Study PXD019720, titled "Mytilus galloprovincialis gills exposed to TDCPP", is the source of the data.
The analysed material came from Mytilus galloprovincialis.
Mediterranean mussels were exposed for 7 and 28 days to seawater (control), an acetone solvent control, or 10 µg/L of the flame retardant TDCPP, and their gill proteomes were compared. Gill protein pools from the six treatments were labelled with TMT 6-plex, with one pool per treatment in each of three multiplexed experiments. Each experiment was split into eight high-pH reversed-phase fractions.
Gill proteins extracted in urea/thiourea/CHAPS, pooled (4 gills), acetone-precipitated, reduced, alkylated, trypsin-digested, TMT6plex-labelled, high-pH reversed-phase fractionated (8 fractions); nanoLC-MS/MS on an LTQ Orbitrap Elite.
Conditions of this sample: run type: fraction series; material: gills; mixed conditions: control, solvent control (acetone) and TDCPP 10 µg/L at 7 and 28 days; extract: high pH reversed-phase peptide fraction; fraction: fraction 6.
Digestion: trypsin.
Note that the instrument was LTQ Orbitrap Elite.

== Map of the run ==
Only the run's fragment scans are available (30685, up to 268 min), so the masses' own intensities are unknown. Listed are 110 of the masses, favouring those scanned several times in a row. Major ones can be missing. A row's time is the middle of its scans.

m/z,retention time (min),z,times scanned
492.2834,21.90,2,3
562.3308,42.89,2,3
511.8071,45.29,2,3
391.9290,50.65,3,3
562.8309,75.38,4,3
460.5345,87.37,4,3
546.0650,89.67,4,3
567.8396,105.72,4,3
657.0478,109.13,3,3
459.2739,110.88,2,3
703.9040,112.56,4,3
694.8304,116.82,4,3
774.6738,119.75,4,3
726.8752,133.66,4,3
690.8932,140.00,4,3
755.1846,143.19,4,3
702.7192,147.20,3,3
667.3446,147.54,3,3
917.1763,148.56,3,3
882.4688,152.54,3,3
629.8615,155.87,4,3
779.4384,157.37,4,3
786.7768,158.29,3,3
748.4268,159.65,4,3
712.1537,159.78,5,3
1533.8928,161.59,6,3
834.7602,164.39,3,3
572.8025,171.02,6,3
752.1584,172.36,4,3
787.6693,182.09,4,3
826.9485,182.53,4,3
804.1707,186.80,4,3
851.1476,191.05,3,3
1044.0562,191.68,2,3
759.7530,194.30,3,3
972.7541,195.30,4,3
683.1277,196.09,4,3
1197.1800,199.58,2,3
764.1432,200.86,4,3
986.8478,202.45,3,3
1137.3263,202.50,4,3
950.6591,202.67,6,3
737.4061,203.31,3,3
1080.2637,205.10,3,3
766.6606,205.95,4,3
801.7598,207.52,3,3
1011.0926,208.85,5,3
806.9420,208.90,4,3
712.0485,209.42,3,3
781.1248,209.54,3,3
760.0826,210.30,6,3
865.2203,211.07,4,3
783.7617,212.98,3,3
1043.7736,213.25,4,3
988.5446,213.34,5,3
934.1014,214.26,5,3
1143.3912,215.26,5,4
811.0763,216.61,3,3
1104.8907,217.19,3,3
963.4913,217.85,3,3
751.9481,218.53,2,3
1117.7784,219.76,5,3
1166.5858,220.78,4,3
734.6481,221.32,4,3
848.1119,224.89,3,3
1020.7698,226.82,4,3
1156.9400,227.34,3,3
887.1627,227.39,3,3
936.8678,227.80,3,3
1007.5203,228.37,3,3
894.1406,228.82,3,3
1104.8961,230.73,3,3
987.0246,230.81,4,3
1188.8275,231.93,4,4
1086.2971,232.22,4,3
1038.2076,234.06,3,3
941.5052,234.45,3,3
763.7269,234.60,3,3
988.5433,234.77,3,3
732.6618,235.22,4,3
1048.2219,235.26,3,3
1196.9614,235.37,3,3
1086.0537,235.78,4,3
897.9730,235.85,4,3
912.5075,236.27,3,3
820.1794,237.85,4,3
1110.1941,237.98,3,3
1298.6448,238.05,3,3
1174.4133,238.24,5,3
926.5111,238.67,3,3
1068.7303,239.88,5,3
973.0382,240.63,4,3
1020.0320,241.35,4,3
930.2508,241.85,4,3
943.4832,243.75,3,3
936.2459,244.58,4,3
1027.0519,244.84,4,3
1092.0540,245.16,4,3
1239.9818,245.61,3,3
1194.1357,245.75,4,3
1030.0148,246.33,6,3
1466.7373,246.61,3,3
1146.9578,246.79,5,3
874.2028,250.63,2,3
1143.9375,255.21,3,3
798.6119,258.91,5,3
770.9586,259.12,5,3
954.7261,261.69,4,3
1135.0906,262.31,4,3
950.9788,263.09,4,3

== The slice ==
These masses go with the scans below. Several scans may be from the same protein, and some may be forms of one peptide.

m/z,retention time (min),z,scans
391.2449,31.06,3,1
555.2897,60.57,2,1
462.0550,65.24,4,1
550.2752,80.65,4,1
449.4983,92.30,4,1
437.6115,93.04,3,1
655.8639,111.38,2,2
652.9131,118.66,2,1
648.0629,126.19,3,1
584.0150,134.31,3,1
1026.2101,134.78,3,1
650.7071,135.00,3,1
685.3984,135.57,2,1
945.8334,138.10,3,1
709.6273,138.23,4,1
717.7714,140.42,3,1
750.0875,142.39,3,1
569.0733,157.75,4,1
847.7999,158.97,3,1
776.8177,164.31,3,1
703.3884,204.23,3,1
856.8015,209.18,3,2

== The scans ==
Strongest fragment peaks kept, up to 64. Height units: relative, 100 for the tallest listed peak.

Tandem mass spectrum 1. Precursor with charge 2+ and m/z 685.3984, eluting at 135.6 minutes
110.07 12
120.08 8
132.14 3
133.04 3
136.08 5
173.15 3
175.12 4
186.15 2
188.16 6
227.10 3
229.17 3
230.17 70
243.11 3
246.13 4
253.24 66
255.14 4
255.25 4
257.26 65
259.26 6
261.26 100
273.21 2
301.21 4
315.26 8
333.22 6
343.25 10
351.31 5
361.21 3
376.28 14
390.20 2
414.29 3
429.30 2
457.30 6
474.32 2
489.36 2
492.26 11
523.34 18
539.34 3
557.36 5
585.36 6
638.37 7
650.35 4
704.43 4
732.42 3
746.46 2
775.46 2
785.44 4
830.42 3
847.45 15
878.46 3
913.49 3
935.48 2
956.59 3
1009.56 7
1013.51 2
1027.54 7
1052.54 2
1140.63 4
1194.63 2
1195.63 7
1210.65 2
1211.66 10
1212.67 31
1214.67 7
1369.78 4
Interpreted peaks: 376.28 [y1], 523.34 [y2], 638.37 [y3], 785.44 [y4], 913.49 [y5], 1027.54 [y6], 343.25 [b1], 457.30 [b2], 585.36 [b3], 732.42 [b4], 847.45 [b5], 830.42 [b5-NH3], 315.26 [a1], 429.30 [a2], 557.36 [a3], 704.43 [a4], 1369.78 [prec], 120.08 [Imm-F], 230.17 [intact tag]
First choice: [+229.1629]-LNQFDFK[+229.1629]
Confidence: 99%
Protein: Lipopolysaccharide-binding protein (MGAL_10B021955, A0A8B6BK47)

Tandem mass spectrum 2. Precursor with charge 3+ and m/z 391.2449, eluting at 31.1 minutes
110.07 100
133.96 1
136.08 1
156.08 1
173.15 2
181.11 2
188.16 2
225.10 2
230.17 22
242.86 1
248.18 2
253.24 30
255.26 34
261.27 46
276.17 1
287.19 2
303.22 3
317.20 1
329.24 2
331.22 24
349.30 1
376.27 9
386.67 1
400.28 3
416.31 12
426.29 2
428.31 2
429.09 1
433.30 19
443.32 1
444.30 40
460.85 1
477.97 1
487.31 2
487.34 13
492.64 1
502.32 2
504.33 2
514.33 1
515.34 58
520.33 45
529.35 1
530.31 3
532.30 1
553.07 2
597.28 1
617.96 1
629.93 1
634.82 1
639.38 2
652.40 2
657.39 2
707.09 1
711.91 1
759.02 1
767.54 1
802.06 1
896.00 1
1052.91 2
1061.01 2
Interpreted peaks: 376.27 [y1], 433.30 [y2], 520.33 [y3], 657.39 [y4], 331.22 [b1], 444.30 [b2], 515.34 [b3], 652.40 [b4], 502.32 [y3-H2O], 639.38 [y4-H2O], 426.29 [b2-H2O], 303.22 [a1], 416.31 [a2], 487.34 [a3], 225.10 [internal HS], 110.07 [Imm-H], 230.17 [intact tag]
First choice: [+229.1629]-TLAHSGK[+229.1629]
Confidence: 99%
Protein: Cilia- and flagella-associated protein 299 (MGAL_10B025082, A0A8B6FJS1)

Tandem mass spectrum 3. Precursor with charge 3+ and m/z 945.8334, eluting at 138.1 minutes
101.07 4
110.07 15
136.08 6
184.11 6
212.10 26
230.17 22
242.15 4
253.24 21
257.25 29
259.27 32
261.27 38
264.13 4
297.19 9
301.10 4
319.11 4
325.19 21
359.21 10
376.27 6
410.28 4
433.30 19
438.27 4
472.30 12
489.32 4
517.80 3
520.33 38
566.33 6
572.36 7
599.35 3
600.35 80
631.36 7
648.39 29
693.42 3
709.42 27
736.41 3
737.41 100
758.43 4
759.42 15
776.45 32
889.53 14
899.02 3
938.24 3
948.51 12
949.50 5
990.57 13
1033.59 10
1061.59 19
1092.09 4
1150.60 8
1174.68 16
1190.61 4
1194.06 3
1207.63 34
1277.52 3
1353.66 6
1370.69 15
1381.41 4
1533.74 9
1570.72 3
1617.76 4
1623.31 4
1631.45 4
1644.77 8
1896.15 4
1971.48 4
Interpreted peaks: 376.27 [y1], 433.30 [y2], 520.33 [y3], 648.39 [y4], 776.45 [y5], 889.53 [y6], 990.57 [y7], 1150.60 [y8], 1207.63 [y9], 1370.69 [y10], 359.21 [b1], 472.30 [b2], 600.35 [b3], 737.41 [b4], 948.51 [b6], 1061.59 [b7], 1174.68 [b8], 631.36 [y4-NH3], 758.43 [y5-H2O], 759.42 [y5-NH3], 1190.61 [y9-NH3], 1353.66 [y10-NH3], 1644.77 [y12-NH3], 572.36 [a3], 709.42 [a4], 1033.59 [a7], 184.11 [internal PN-CO], 212.10 [internal PN], 242.15 [internal LQ], 301.10 [internal GC[+57.0215]T-H2O], 319.11 [internal GC[+57.0215]T], 325.19 [internal PNI], 438.27 [internal PNII], 566.33 [internal PNIIQ], 101.07 [Imm-Q], 110.07 [Imm-H], 136.08 [Imm-Y], 230.17 [intact tag]
First choice: [+229.1629]-ELQHPNIIQYYGC[+57.0215]TLQQSGK[+229.1629]
Confidence: 99%
Protein: Receptor-interacting serine/threonine-protein kinase 5 (MGAL_10B022199, A0A8B6D3Z5)

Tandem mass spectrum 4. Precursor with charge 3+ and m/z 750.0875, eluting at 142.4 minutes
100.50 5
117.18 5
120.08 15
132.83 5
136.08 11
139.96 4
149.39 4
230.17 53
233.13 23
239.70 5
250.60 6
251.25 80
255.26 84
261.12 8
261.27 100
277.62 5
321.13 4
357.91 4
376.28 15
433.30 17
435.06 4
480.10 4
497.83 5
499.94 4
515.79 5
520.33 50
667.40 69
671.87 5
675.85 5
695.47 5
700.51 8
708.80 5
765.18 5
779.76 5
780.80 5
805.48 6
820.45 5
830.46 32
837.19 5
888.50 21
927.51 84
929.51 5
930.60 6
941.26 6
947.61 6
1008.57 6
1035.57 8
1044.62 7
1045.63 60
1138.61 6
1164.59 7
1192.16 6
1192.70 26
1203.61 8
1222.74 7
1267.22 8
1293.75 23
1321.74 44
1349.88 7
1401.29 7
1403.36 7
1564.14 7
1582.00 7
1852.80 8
Interpreted peaks: 376.28 [y1], 433.30 [y2], 520.33 [y3], 667.40 [y4], 830.46 [y5], 927.51 [y6], 1203.61 [y8], 700.51 [b2], 930.60 [b4], 1045.63 [b5], 1192.70 [b6], 1321.74 [b7], 1293.75 [a7], 233.13 [internal PY-CO], 261.12 [internal PY], 120.08 [Imm-F], 136.08 [Imm-Y], 230.17 [intact tag]
First choice: [+229.1629]-LK[+229.1629]TEDFEPYFSGK[+229.1629]
Confidence: 99%
Protein: Cilia- and flagella-associated protein 299 (MGAL_10B025082, A0A8B6FJS1)

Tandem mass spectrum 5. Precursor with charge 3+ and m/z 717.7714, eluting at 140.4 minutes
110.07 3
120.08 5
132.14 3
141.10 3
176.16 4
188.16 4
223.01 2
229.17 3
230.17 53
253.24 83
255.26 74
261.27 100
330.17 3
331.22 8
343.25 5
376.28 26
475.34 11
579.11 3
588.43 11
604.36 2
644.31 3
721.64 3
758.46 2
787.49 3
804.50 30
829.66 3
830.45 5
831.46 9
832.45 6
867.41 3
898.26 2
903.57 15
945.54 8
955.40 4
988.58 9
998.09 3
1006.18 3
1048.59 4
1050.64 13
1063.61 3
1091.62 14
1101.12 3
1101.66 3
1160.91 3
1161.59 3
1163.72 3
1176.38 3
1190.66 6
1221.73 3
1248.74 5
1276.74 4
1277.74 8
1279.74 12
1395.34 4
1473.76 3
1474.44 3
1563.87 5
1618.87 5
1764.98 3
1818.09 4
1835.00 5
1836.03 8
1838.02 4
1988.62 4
Interpreted peaks: 376.28 [y1], 475.34 [y2], 588.43 [y3], 804.50 [y5], 903.57 [y6], 1050.64 [y7], 1163.72 [y8], 331.22 [b1], 988.58 [b5], 1101.66 [b6], 1248.74 [b7], 1563.87 [b10], 330.17 [internal SEL], 120.08 [Imm-F], 230.17 [intact tag]
First choice: [+229.1629]-TANK[+229.1629]DIFVSELVK[+229.1629]
Confidence: 99%
Protein: Receptor-interacting serine/threonine-protein kinase 5 (MGAL_10B022199, A0A8B6D3Z5)

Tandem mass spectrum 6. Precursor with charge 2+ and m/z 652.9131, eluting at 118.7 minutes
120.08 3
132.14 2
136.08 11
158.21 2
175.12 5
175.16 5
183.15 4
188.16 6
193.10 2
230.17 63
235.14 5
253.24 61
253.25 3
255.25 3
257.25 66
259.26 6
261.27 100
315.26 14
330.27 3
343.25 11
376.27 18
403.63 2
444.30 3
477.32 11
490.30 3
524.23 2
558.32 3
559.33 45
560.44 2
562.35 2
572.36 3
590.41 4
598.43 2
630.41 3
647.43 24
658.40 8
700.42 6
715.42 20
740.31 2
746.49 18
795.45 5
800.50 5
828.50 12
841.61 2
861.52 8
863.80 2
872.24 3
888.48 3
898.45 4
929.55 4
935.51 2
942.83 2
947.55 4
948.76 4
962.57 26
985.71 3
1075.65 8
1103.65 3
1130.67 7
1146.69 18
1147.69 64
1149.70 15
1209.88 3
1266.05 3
Interpreted peaks: 376.27 [y1], 477.32 [y2], 590.41 [y3], 647.43 [y4], 746.49 [y5], 861.52 [y6], 962.57 [y7], 343.25 [b1], 444.30 [b2], 559.33 [b3], 658.40 [b4], 715.42 [b5], 828.50 [b6], 929.55 [b7], 630.41 [y4-NH3], 315.26 [a1], 800.50 [a6], 230.17 [intact tag]
First choice: [+229.1629]-LTDVGLTK[+229.1629]
Confidence: 99%
Protein: Receptor-interacting serine/threonine-protein kinase 5 (MGAL_10B022199, A0A8B6D3Z5)

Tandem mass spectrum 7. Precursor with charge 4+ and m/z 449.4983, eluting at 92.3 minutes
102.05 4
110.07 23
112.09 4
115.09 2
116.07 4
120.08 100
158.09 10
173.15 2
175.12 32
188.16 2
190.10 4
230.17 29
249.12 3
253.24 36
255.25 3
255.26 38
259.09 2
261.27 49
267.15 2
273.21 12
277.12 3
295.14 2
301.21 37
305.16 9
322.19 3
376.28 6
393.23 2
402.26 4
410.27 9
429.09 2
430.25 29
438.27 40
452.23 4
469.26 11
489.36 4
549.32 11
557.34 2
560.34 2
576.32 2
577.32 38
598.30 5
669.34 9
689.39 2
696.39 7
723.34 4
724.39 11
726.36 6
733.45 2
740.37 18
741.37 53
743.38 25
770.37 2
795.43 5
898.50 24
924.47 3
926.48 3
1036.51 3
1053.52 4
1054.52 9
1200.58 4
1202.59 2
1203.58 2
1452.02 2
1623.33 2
Interpreted peaks: -
First choice: not identified

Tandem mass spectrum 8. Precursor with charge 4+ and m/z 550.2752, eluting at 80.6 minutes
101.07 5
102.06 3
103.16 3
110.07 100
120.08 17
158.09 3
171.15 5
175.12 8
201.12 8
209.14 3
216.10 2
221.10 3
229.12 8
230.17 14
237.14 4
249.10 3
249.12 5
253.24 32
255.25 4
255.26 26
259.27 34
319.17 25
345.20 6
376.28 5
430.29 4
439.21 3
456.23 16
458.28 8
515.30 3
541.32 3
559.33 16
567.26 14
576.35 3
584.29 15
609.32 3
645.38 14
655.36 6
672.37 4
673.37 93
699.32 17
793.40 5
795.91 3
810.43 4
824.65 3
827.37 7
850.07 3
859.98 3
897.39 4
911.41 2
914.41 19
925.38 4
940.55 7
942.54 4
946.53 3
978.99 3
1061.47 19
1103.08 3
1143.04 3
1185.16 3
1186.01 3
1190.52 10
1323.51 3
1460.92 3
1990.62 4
Interpreted peaks: 175.12 [y1], 319.17 [y3], 456.23 [y4], 584.29 [y5], 699.32 [y6], 827.37 [y7], 914.41 [y8], 1061.47 [y9], 1190.52 [y10], 345.20 [b1], 458.28 [b2], 559.33 [b3], 673.37 [b4], 810.43 [b5], 158.09 [y1-NH3], 439.21 [y4-NH3], 567.26 [y5-NH3], 897.39 [y8-NH3], 541.32 [b3-H2O], 655.36 [b4-H2O], 793.40 [b5-NH3], 430.29 [a2], 645.38 [a4], 201.12 [internal VE-CO], 209.14 [internal HV-CO], 216.10 [internal TN], 229.12 [internal VE], 237.14 [internal HV], 101.07 [Imm-Q], 102.06 [Imm-E], 110.07 [Imm-H], 120.08 [Imm-F], 230.17 [intact tag]
First choice: [+229.1629]-DLTNHVVEFSQDQHGSR
Confidence: 99%
Protein: Pumilio RNA-binding family (MGAL_10B090163, A0A8B6G0P4)

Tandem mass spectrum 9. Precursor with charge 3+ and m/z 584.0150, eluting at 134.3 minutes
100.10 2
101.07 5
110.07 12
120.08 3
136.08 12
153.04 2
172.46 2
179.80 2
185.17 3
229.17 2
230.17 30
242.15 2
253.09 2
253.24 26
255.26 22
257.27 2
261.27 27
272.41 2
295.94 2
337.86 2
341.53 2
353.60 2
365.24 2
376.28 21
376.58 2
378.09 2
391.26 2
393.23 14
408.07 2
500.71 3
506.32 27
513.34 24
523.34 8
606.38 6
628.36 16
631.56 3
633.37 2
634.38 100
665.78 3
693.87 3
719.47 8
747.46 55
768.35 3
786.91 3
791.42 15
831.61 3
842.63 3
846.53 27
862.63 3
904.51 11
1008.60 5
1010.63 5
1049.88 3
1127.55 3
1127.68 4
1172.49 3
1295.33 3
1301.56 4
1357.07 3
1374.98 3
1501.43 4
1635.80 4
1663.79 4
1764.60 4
Interpreted peaks: 376.28 [y1], 513.34 [y2], 628.36 [y3], 791.42 [y4], 904.51 [y5], 393.23 [b1], 506.32 [b2], 634.38 [b3], 747.46 [b4], 846.53 [b5], 365.24 [a1], 606.38 [a3], 719.47 [a4], 242.15 [internal IQ], 253.09 [internal DH], 101.07 [Imm-Q], 110.07 [Imm-H], 136.08 [Imm-Y], 230.17 [intact tag]
First choice: [+229.1629]-YIQIVIYDHK[+229.1629]
Confidence: 99%
Protein: Cilia- and flagella-associated protein 299 (MGAL_10B025082, A0A8B6FJS1)

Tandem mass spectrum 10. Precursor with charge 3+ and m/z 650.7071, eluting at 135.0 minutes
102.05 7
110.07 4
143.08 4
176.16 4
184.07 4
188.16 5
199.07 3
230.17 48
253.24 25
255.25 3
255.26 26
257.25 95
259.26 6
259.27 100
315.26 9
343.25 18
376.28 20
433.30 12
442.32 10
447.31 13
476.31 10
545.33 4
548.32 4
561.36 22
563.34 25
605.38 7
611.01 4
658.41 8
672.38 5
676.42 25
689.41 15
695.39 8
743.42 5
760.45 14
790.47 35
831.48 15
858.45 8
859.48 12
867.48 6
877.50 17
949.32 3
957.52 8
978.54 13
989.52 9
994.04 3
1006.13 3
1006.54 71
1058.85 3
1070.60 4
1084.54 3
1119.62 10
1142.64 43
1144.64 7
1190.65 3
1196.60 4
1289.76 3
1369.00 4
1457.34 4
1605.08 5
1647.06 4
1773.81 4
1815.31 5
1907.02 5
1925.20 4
Interpreted peaks: 376.28 [y1], 447.31 [y2], 561.36 [y3], 689.41 [y4], 760.45 [y5], 831.48 [y6], 476.31 [b2], 563.34 [b3], 676.42 [b4], 790.47 [b5], 877.50 [b6], 1006.54 [b7], 1119.62 [b8], 1190.65 [b9], 672.38 [y4-NH3], 743.42 [y5-NH3], 1142.64 [y9-H2O], 545.33 [b3-H2O], 658.41 [b4-H2O], 859.48 [b6-H2O], 989.52 [b7-NH3], 978.54 [a7], 143.08 [internal AA], 102.05 [Imm-E], 230.17 [intact tag]
First choice: [+229.1629]-FVSLNSEIAAQNAK[+229.1629]
Confidence: 99%
Protein: PID domain-containing protein (MGAL_10B082430, A0A8B6CF89)

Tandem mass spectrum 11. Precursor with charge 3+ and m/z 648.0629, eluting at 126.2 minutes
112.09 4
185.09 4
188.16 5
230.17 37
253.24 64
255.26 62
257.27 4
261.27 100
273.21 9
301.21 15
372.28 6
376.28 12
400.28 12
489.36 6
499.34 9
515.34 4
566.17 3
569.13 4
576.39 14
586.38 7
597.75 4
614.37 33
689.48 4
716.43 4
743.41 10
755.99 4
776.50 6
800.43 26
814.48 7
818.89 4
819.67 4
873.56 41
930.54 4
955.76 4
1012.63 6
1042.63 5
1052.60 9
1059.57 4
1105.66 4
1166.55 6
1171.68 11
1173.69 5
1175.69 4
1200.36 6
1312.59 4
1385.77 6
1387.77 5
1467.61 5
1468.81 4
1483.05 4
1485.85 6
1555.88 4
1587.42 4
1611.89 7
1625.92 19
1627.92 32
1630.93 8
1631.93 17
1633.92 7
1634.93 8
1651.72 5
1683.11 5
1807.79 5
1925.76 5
Interpreted peaks: 376.28 [y1], 489.36 [y2], 576.39 [y3], 689.48 [y4], 776.50 [y5], 873.56 [y6], 515.34 [y7++], 301.21 [b1], 400.28 [b2], 499.34 [b3], 614.37 [b4], 743.41 [b5], 800.43 [b6], 1012.63 [y7-NH3], 1052.60 [b8-NH3], 273.21 [a1], 372.28 [a2], 586.38 [a4], 112.09 [Imm-R-NH3], 230.17 [intact tag]
First choice: [+229.1629]-AVVDEGLRPSLSLK[+229.1629]
Confidence: 99%
Protein: Receptor-interacting serine/threonine-protein kinase 5 (MGAL_10B022199, A0A8B6D3Z5)

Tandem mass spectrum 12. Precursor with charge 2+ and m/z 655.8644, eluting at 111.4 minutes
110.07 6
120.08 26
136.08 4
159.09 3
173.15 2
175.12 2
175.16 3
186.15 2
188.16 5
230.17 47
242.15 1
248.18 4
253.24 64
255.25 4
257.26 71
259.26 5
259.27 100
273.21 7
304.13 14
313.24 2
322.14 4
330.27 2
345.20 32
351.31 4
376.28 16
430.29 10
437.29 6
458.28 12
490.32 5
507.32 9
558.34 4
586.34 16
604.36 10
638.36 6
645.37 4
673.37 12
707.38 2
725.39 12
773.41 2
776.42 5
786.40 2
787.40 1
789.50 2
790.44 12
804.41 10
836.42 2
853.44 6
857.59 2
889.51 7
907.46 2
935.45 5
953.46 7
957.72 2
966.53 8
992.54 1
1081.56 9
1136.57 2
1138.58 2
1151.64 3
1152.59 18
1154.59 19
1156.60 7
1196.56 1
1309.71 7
Interpreted peaks: 376.28 [y1], 507.32 [y2], 638.36 [y3], 725.39 [y4], 853.44 [y5], 966.53 [y6], 345.20 [b1], 458.28 [b2], 586.34 [b3], 673.37 [b4], 804.41 [b5], 935.45 [b6], 707.38 [y4-H2O], 836.42 [y5-NH3], 786.40 [b5-H2O], 430.29 [a2], 558.34 [a3], 645.37 [a4], 776.42 [a5], 907.46 [a6], 230.17 [intact tag]
First choice: [+229.1629]-DIQSMMK[+229.1629]
Confidence: 99%
Protein: Receptor-interacting serine/threonine-protein kinase 5 (MGAL_10B022199, A0A8B6D3Z5)

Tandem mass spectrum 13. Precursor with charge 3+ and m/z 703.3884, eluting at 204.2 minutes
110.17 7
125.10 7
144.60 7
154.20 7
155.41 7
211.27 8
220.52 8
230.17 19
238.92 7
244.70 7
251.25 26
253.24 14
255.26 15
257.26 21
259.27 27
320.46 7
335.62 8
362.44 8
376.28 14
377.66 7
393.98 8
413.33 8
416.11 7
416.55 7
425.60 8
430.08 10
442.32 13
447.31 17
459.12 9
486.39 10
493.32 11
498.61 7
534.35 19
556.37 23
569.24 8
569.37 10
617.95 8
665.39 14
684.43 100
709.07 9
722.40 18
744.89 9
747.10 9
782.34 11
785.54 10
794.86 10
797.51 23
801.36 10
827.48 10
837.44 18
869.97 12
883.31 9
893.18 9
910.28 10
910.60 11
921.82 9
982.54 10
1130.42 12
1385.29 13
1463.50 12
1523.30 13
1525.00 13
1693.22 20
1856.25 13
Interpreted peaks: 376.28 [y1], 447.31 [y2], 534.35 [y3], 665.39 [y4], 722.40 [y5], 837.44 [y6], 442.32 [b2], 556.37 [b3], 684.43 [b4], 797.51 [b5], 910.60 [b6], 230.17 [intact tag]
First choice: [+229.1629]-VINQLLTEMDGMSAK[+229.1629]
Confidence: 99%
Protein: Transitional endoplasmic reticulum ATPase (MGAL_10B073396, A0A8B6DJV9)

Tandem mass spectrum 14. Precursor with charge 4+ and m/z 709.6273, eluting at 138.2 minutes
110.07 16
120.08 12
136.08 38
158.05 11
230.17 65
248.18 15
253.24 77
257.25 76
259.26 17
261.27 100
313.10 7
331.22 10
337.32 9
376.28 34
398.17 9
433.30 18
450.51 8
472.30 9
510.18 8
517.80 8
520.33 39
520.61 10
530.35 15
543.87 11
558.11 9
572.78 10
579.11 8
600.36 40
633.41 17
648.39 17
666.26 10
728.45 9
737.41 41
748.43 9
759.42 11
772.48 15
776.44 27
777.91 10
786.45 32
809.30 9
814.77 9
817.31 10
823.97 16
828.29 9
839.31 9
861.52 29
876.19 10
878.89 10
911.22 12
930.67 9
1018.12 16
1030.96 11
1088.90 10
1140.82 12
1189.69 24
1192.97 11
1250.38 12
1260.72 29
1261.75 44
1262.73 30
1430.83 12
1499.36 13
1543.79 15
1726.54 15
Same neutral mass as scan 3, in a different charge state and at about the same time. Recurring here: scan 3's b2, b3, b4, y1, y2, y3, y4 and y5.
Interpreted peaks: 376.28 [y1], 433.30 [y2], 520.33 [y3], 648.39 [y4], 776.44 [y5], 472.30 [b2], 600.36 [b3], 737.41 [b4], 759.42 [y5-NH3], 331.22 [a1], 110.07 [Imm-H], 136.08 [Imm-Y], 230.17 [intact tag]
First choice: [+229.1629]-ELQHPNIIQYYGC[+57.0215]TLQQSGK[+229.1629]
Confidence: 90%
Protein: Receptor-interacting serine/threonine-protein kinase 5 (MGAL_10B022199, A0A8B6D3Z5)

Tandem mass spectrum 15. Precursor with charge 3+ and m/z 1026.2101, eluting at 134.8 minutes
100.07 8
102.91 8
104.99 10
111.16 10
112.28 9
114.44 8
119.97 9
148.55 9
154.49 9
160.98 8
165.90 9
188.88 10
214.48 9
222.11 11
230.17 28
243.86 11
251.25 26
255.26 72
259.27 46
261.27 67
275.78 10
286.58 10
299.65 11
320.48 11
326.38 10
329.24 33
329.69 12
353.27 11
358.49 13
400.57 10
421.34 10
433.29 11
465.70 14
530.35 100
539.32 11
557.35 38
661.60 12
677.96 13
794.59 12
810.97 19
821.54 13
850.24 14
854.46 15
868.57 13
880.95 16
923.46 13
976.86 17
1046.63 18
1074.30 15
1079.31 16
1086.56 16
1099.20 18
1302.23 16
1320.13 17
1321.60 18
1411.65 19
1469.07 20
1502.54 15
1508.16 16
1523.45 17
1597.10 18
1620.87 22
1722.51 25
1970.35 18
Interpreted peaks: -
First choice: not identified

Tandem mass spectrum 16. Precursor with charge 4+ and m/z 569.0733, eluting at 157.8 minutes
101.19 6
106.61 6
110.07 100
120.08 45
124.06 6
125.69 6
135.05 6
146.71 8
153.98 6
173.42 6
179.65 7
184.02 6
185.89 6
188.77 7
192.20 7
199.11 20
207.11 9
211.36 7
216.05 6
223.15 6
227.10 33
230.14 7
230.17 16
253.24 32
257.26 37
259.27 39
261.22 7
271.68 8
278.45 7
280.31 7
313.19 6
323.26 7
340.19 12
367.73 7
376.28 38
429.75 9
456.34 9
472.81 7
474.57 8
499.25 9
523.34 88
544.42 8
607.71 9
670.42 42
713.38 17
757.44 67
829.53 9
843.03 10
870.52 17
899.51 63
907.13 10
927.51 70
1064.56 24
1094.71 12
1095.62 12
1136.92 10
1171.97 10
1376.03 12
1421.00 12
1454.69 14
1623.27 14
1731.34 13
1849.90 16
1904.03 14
Interpreted peaks: 376.28 [y1], 523.34 [y2], 670.42 [y3], 757.44 [y4], 870.52 [y5], 713.38 [b4], 927.51 [b6], 899.51 [a6], 199.11 [internal PE-CO], 227.10 [internal PE], 340.19 [internal LPE], 110.07 [Imm-H], 120.08 [Imm-F], 230.17 [intact tag]
First choice: [+229.1629]-RDPDTIHLPELSFFK[+229.1629]
Confidence: 99%
Protein: Suppressor of tumorigenicity protein 13 (MGAL_10B089954, A0A8B6DGK3)

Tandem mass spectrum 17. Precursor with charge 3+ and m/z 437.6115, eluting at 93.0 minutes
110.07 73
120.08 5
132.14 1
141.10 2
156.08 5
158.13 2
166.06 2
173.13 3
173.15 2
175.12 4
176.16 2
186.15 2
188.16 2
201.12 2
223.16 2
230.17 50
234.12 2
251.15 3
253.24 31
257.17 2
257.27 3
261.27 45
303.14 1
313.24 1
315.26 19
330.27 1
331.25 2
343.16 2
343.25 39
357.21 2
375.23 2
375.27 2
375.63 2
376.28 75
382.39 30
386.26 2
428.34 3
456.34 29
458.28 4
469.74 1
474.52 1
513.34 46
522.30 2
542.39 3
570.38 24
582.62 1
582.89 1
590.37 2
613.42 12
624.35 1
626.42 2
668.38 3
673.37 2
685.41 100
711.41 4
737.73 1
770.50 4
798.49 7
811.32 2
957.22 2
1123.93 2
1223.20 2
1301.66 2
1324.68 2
Interpreted peaks: 376.28 [y1], 513.34 [y2], 257.17 [y2++], 626.42 [y3], 343.25 [b1], 456.34 [b2], 570.38 [b3], 685.41 [b4], 798.49 [b5], 668.38 [b4-NH3], 315.26 [a1], 428.34 [a2], 542.39 [a3], 770.50 [a5], 223.16 [internal LH-CO], 251.15 [internal LH], 343.16 [internal IND], 110.07 [Imm-H], 230.17 [intact tag]
First choice: [+229.1629]-IINDLHK[+229.1629]
Confidence: 98%
Protein: Receptor-interacting serine/threonine-protein kinase 5 (MGAL_10B022199, A0A8B6D3Z5)

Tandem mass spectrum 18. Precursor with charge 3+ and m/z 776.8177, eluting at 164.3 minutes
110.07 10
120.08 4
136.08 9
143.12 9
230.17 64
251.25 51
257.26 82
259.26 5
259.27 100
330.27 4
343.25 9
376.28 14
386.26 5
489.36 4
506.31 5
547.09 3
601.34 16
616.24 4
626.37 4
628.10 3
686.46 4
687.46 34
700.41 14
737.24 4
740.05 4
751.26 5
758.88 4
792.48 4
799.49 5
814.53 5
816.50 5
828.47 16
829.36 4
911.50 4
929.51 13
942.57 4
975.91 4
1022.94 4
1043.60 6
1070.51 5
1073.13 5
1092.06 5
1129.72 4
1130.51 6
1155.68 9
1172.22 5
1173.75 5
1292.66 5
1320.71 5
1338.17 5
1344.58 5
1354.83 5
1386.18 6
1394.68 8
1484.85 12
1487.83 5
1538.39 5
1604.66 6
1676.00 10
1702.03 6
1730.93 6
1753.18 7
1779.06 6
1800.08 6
Interpreted peaks: 376.28 [y1], 489.36 [y2], 687.46 [y4], 816.50 [y5], 1173.75 [y6], 343.25 [b1], 601.34 [b3], 700.41 [b4], 828.47 [b5], 929.51 [b6], 1155.68 [b8], 911.50 [b6-H2O], 230.17 [intact tag]
First choice: [+229.1629]-LEEVQTLLK[+229.1629]EPTIK[+229.1629]
Confidence: 99%
Protein: MYND-type domain-containing protein (MGAL_10B064000, A0A8B6CW59)

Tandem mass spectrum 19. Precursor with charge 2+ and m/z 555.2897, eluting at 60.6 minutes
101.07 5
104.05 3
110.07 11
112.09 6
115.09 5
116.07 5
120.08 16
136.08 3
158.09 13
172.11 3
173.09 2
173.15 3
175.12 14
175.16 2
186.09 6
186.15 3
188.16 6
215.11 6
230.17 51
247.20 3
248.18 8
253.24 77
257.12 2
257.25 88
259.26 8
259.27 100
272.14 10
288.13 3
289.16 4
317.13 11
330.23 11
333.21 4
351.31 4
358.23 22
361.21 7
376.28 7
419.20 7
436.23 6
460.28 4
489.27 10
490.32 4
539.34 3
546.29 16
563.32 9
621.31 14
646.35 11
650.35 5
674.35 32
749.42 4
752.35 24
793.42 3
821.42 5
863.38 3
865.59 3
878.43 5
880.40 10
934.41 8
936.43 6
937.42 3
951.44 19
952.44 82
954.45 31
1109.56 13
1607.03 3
Interpreted peaks: 175.12 [y1], 289.16 [y3], 436.23 [y4], 621.31 [y6], 752.35 [y7], 358.23 [b1], 489.27 [b2], 546.29 [b3], 674.35 [b4], 821.42 [b5], 878.43 [b6], 158.09 [y1-NH3], 215.11 [y2-NH3], 272.14 [y3-NH3], 419.20 [y4-NH3], 330.23 [a1], 646.35 [a4], 793.42 [a5], 1109.56 [prec], 317.13 [internal MGQ], 101.07 [Imm-Q], 104.05 [Imm-M], 112.09 [Imm-R-NH3], 120.08 [Imm-F], 230.17 [intact tag]
First choice: [+229.1629]-QMGQFGGR
Confidence: 99%
Protein: Nucleolin (MGAL_10B010794, A0A8B6CDF0)

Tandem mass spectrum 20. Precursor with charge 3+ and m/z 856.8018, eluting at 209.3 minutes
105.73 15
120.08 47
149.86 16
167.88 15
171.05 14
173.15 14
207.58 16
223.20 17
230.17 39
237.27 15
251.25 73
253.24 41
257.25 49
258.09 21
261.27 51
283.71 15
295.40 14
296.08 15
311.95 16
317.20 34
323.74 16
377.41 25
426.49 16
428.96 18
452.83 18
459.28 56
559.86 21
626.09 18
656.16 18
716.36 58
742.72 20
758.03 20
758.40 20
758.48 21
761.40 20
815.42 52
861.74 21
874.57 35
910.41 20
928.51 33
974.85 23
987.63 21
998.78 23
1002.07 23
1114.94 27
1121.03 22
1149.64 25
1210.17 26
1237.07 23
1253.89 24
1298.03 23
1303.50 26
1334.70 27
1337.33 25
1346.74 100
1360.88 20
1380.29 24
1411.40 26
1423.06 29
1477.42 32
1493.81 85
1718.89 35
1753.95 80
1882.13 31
Interpreted peaks: 874.57 [y6], 1346.74 [y10], 1493.81 [y11], 1753.95 [y13], 317.20 [b1], 459.28 [b3], 716.36 [b5], 815.42 [b6], 928.51 [b7], 120.08 [Imm-F], 230.17 [intact tag]
First choice: [+229.1629]-SAAPC[+57.0215]VLFFDELDSIAK[+229.1629]AR
Confidence: 90%
Protein: Transitional endoplasmic reticulum ATPase (MGAL_10B073396, A0A8B6DJV9)

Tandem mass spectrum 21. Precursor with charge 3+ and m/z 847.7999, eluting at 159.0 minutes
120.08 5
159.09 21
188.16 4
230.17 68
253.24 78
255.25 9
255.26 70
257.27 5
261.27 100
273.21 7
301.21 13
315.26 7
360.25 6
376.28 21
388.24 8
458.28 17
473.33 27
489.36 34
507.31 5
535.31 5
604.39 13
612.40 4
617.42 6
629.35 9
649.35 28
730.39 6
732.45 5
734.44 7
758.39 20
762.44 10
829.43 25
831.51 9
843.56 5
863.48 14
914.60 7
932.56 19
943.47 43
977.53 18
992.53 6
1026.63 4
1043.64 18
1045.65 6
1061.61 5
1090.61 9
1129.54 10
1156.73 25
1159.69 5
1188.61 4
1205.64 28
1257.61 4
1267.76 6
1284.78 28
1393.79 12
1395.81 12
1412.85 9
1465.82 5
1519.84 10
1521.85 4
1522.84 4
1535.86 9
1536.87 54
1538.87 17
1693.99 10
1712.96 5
Interpreted peaks: 376.28 [y1], 473.33 [y2], 843.56 [y5], 914.60 [y6], 1043.64 [y7], 1156.73 [y8], 1284.78 [y9], 1412.85 [y10], 1712.96 [y12], 458.28 [b2], 629.35 [b4], 758.39 [b5], 829.43 [b6], 943.47 [b7], 1129.54 [b8], 1257.61 [b9], 612.40 [y3-NH3], 1267.76 [y9-NH3], 1395.81 [y10-NH3], 315.26 [a1], 730.39 [a5], 159.09 [Imm-W], 230.17 [intact tag]
First choice: [+229.1629]-LDGNEANWQQLEATLRPK[+229.1629]
Confidence: 99%
Protein: Methyltransferase (MGAL_10B032169, A0A8B6D8H7)

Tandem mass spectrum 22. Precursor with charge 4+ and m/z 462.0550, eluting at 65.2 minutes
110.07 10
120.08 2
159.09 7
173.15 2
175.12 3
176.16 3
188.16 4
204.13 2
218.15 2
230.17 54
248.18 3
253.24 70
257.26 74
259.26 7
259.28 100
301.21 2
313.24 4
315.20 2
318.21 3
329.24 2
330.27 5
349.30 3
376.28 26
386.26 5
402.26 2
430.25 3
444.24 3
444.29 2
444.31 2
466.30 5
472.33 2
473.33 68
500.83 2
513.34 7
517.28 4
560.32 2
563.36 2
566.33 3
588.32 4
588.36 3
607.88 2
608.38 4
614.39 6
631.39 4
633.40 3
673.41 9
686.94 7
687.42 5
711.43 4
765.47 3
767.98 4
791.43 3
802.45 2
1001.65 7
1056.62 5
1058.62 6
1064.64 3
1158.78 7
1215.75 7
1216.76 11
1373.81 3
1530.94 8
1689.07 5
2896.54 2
Interpreted peaks: 376.28 [y1], 473.33 [y2], 588.36 [y3], 687.42 [y4], 802.45 [y5], 1158.78 [b4], 686.94 [b6++], 230.17 [intact tag]
First choice: [+229.1629]-K[+229.1629]K[+229.1629]VDVDPK[+229.1629]
Confidence: 99%
Protein: Cilia- and flagella-associated protein 299 (MGAL_10B025082, A0A8B6FJS1)

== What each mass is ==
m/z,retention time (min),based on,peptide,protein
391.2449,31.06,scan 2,[+229.1629]-TLAHSGK[+229.1629],Cilia- and flagella-associated protein 299 (A0A8B6FJS1)
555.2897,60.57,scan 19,[+229.1629]-QMGQFGGR,Nucleolin (A0A8B6CDF0)
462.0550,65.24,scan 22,[+229.1629]-K[+229.1629]K[+229.1629]VDVDPK[+229.1629],Cilia- and flagella-associated protein 299 (A0A8B6FJS1)
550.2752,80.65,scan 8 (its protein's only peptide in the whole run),[+229.1629]-DLTNHVVEFSQDQHGSR,Pumilio RNA-binding family (A0A8B6G0P4) (rests on one peptide)
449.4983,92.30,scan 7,unlabelled,-
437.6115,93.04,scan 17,[+229.1629]-IINDLHK[+229.1629],Receptor-interacting serine/threonine-protein kinase 5 (A0A8B6D3Z5)
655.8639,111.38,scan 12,[+229.1629]-DIQSMMK[+229.1629],Receptor-interacting serine/threonine-protein kinase 5 (A0A8B6D3Z5)
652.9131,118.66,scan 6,[+229.1629]-LTDVGLTK[+229.1629],Receptor-interacting serine/threonine-protein kinase 5 (A0A8B6D3Z5)
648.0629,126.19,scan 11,[+229.1629]-AVVDEGLRPSLSLK[+229.1629],Receptor-interacting serine/threonine-protein kinase 5 (A0A8B6D3Z5)
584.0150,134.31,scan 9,[+229.1629]-YIQIVIYDHK[+229.1629],Cilia- and flagella-associated protein 299 (A0A8B6FJS1)
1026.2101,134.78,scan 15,unlabelled,-
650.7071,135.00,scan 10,[+229.1629]-FVSLNSEIAAQNAK[+229.1629],PID domain-containing protein (A0A8B6CF89)
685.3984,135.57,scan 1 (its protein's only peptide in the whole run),[+229.1629]-LNQFDFK[+229.1629],Lipopolysaccharide-binding protein (A0A8B6BK47) (rests on one peptide)
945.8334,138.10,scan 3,[+229.1629]-ELQHPNIIQYYGC[+57.0215]TLQQSGK[+229.1629],Receptor-interacting serine/threonine-protein kinase 5 (A0A8B6D3Z5)
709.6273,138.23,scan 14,[+229.1629]-ELQHPNIIQYYGC[+57.0215]TLQQSGK[+229.1629],Receptor-interacting serine/threonine-protein kinase 5 (A0A8B6D3Z5)
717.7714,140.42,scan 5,[+229.1629]-TANK[+229.1629]DIFVSELVK[+229.1629],Receptor-interacting serine/threonine-protein kinase 5 (A0A8B6D3Z5)
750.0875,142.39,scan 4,[+229.1629]-LK[+229.1629]TEDFEPYFSGK[+229.1629],Cilia- and flagella-associated protein 299 (A0A8B6FJS1)
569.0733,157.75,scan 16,[+229.1629]-RDPDTIHLPELSFFK[+229.1629],Suppressor of tumorigenicity protein 13 (A0A8B6DGK3)
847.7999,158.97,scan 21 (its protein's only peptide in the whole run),[+229.1629]-LDGNEANWQQLEATLRPK[+229.1629],Methyltransferase (A0A8B6D8H7) (rests on one peptide)
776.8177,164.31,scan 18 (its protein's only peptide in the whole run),[+229.1629]-LEEVQTLLK[+229.1629]EPTIK[+229.1629],MYND-type domain-containing protein (A0A8B6CW59) (rests on one peptide)
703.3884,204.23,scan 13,[+229.1629]-VINQLLTEMDGMSAK[+229.1629],Transitional endoplasmic reticulum ATPase (A0A8B6DJV9)
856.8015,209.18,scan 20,[+229.1629]-SAAPC[+57.0215]VLFFDELDSIAK[+229.1629]AR,Transitional endoplasmic reticulum ATPase (A0A8B6DJV9)

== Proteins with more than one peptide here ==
- Scans 2, 4, 9 and 22: 4 peptides of Cilia- and flagella-associated protein 299 (MGAL_10B025082, A0A8B6FJS1). These scans cover residues 81-87, 135-147, 194-201 and 219-228 of its 233 residues.
- Scans 3, 5, 6, 11, 12, 14 and 17: 6 peptides of Receptor-interacting serine/threonine-protein kinase 5 (MGAL_10B022199, A0A8B6D3Z5). These scans cover residues 17-23, 35-47, 538-544, 736-755, 843-850 and 914-927 of its 965 residues.
- Scans 13 and 20: 2 peptides of Transitional endoplasmic reticulum ATPase (MGAL_10B073396, A0A8B6DJV9). These scans cover residues 509-527 and 541-555 of its 745 residues.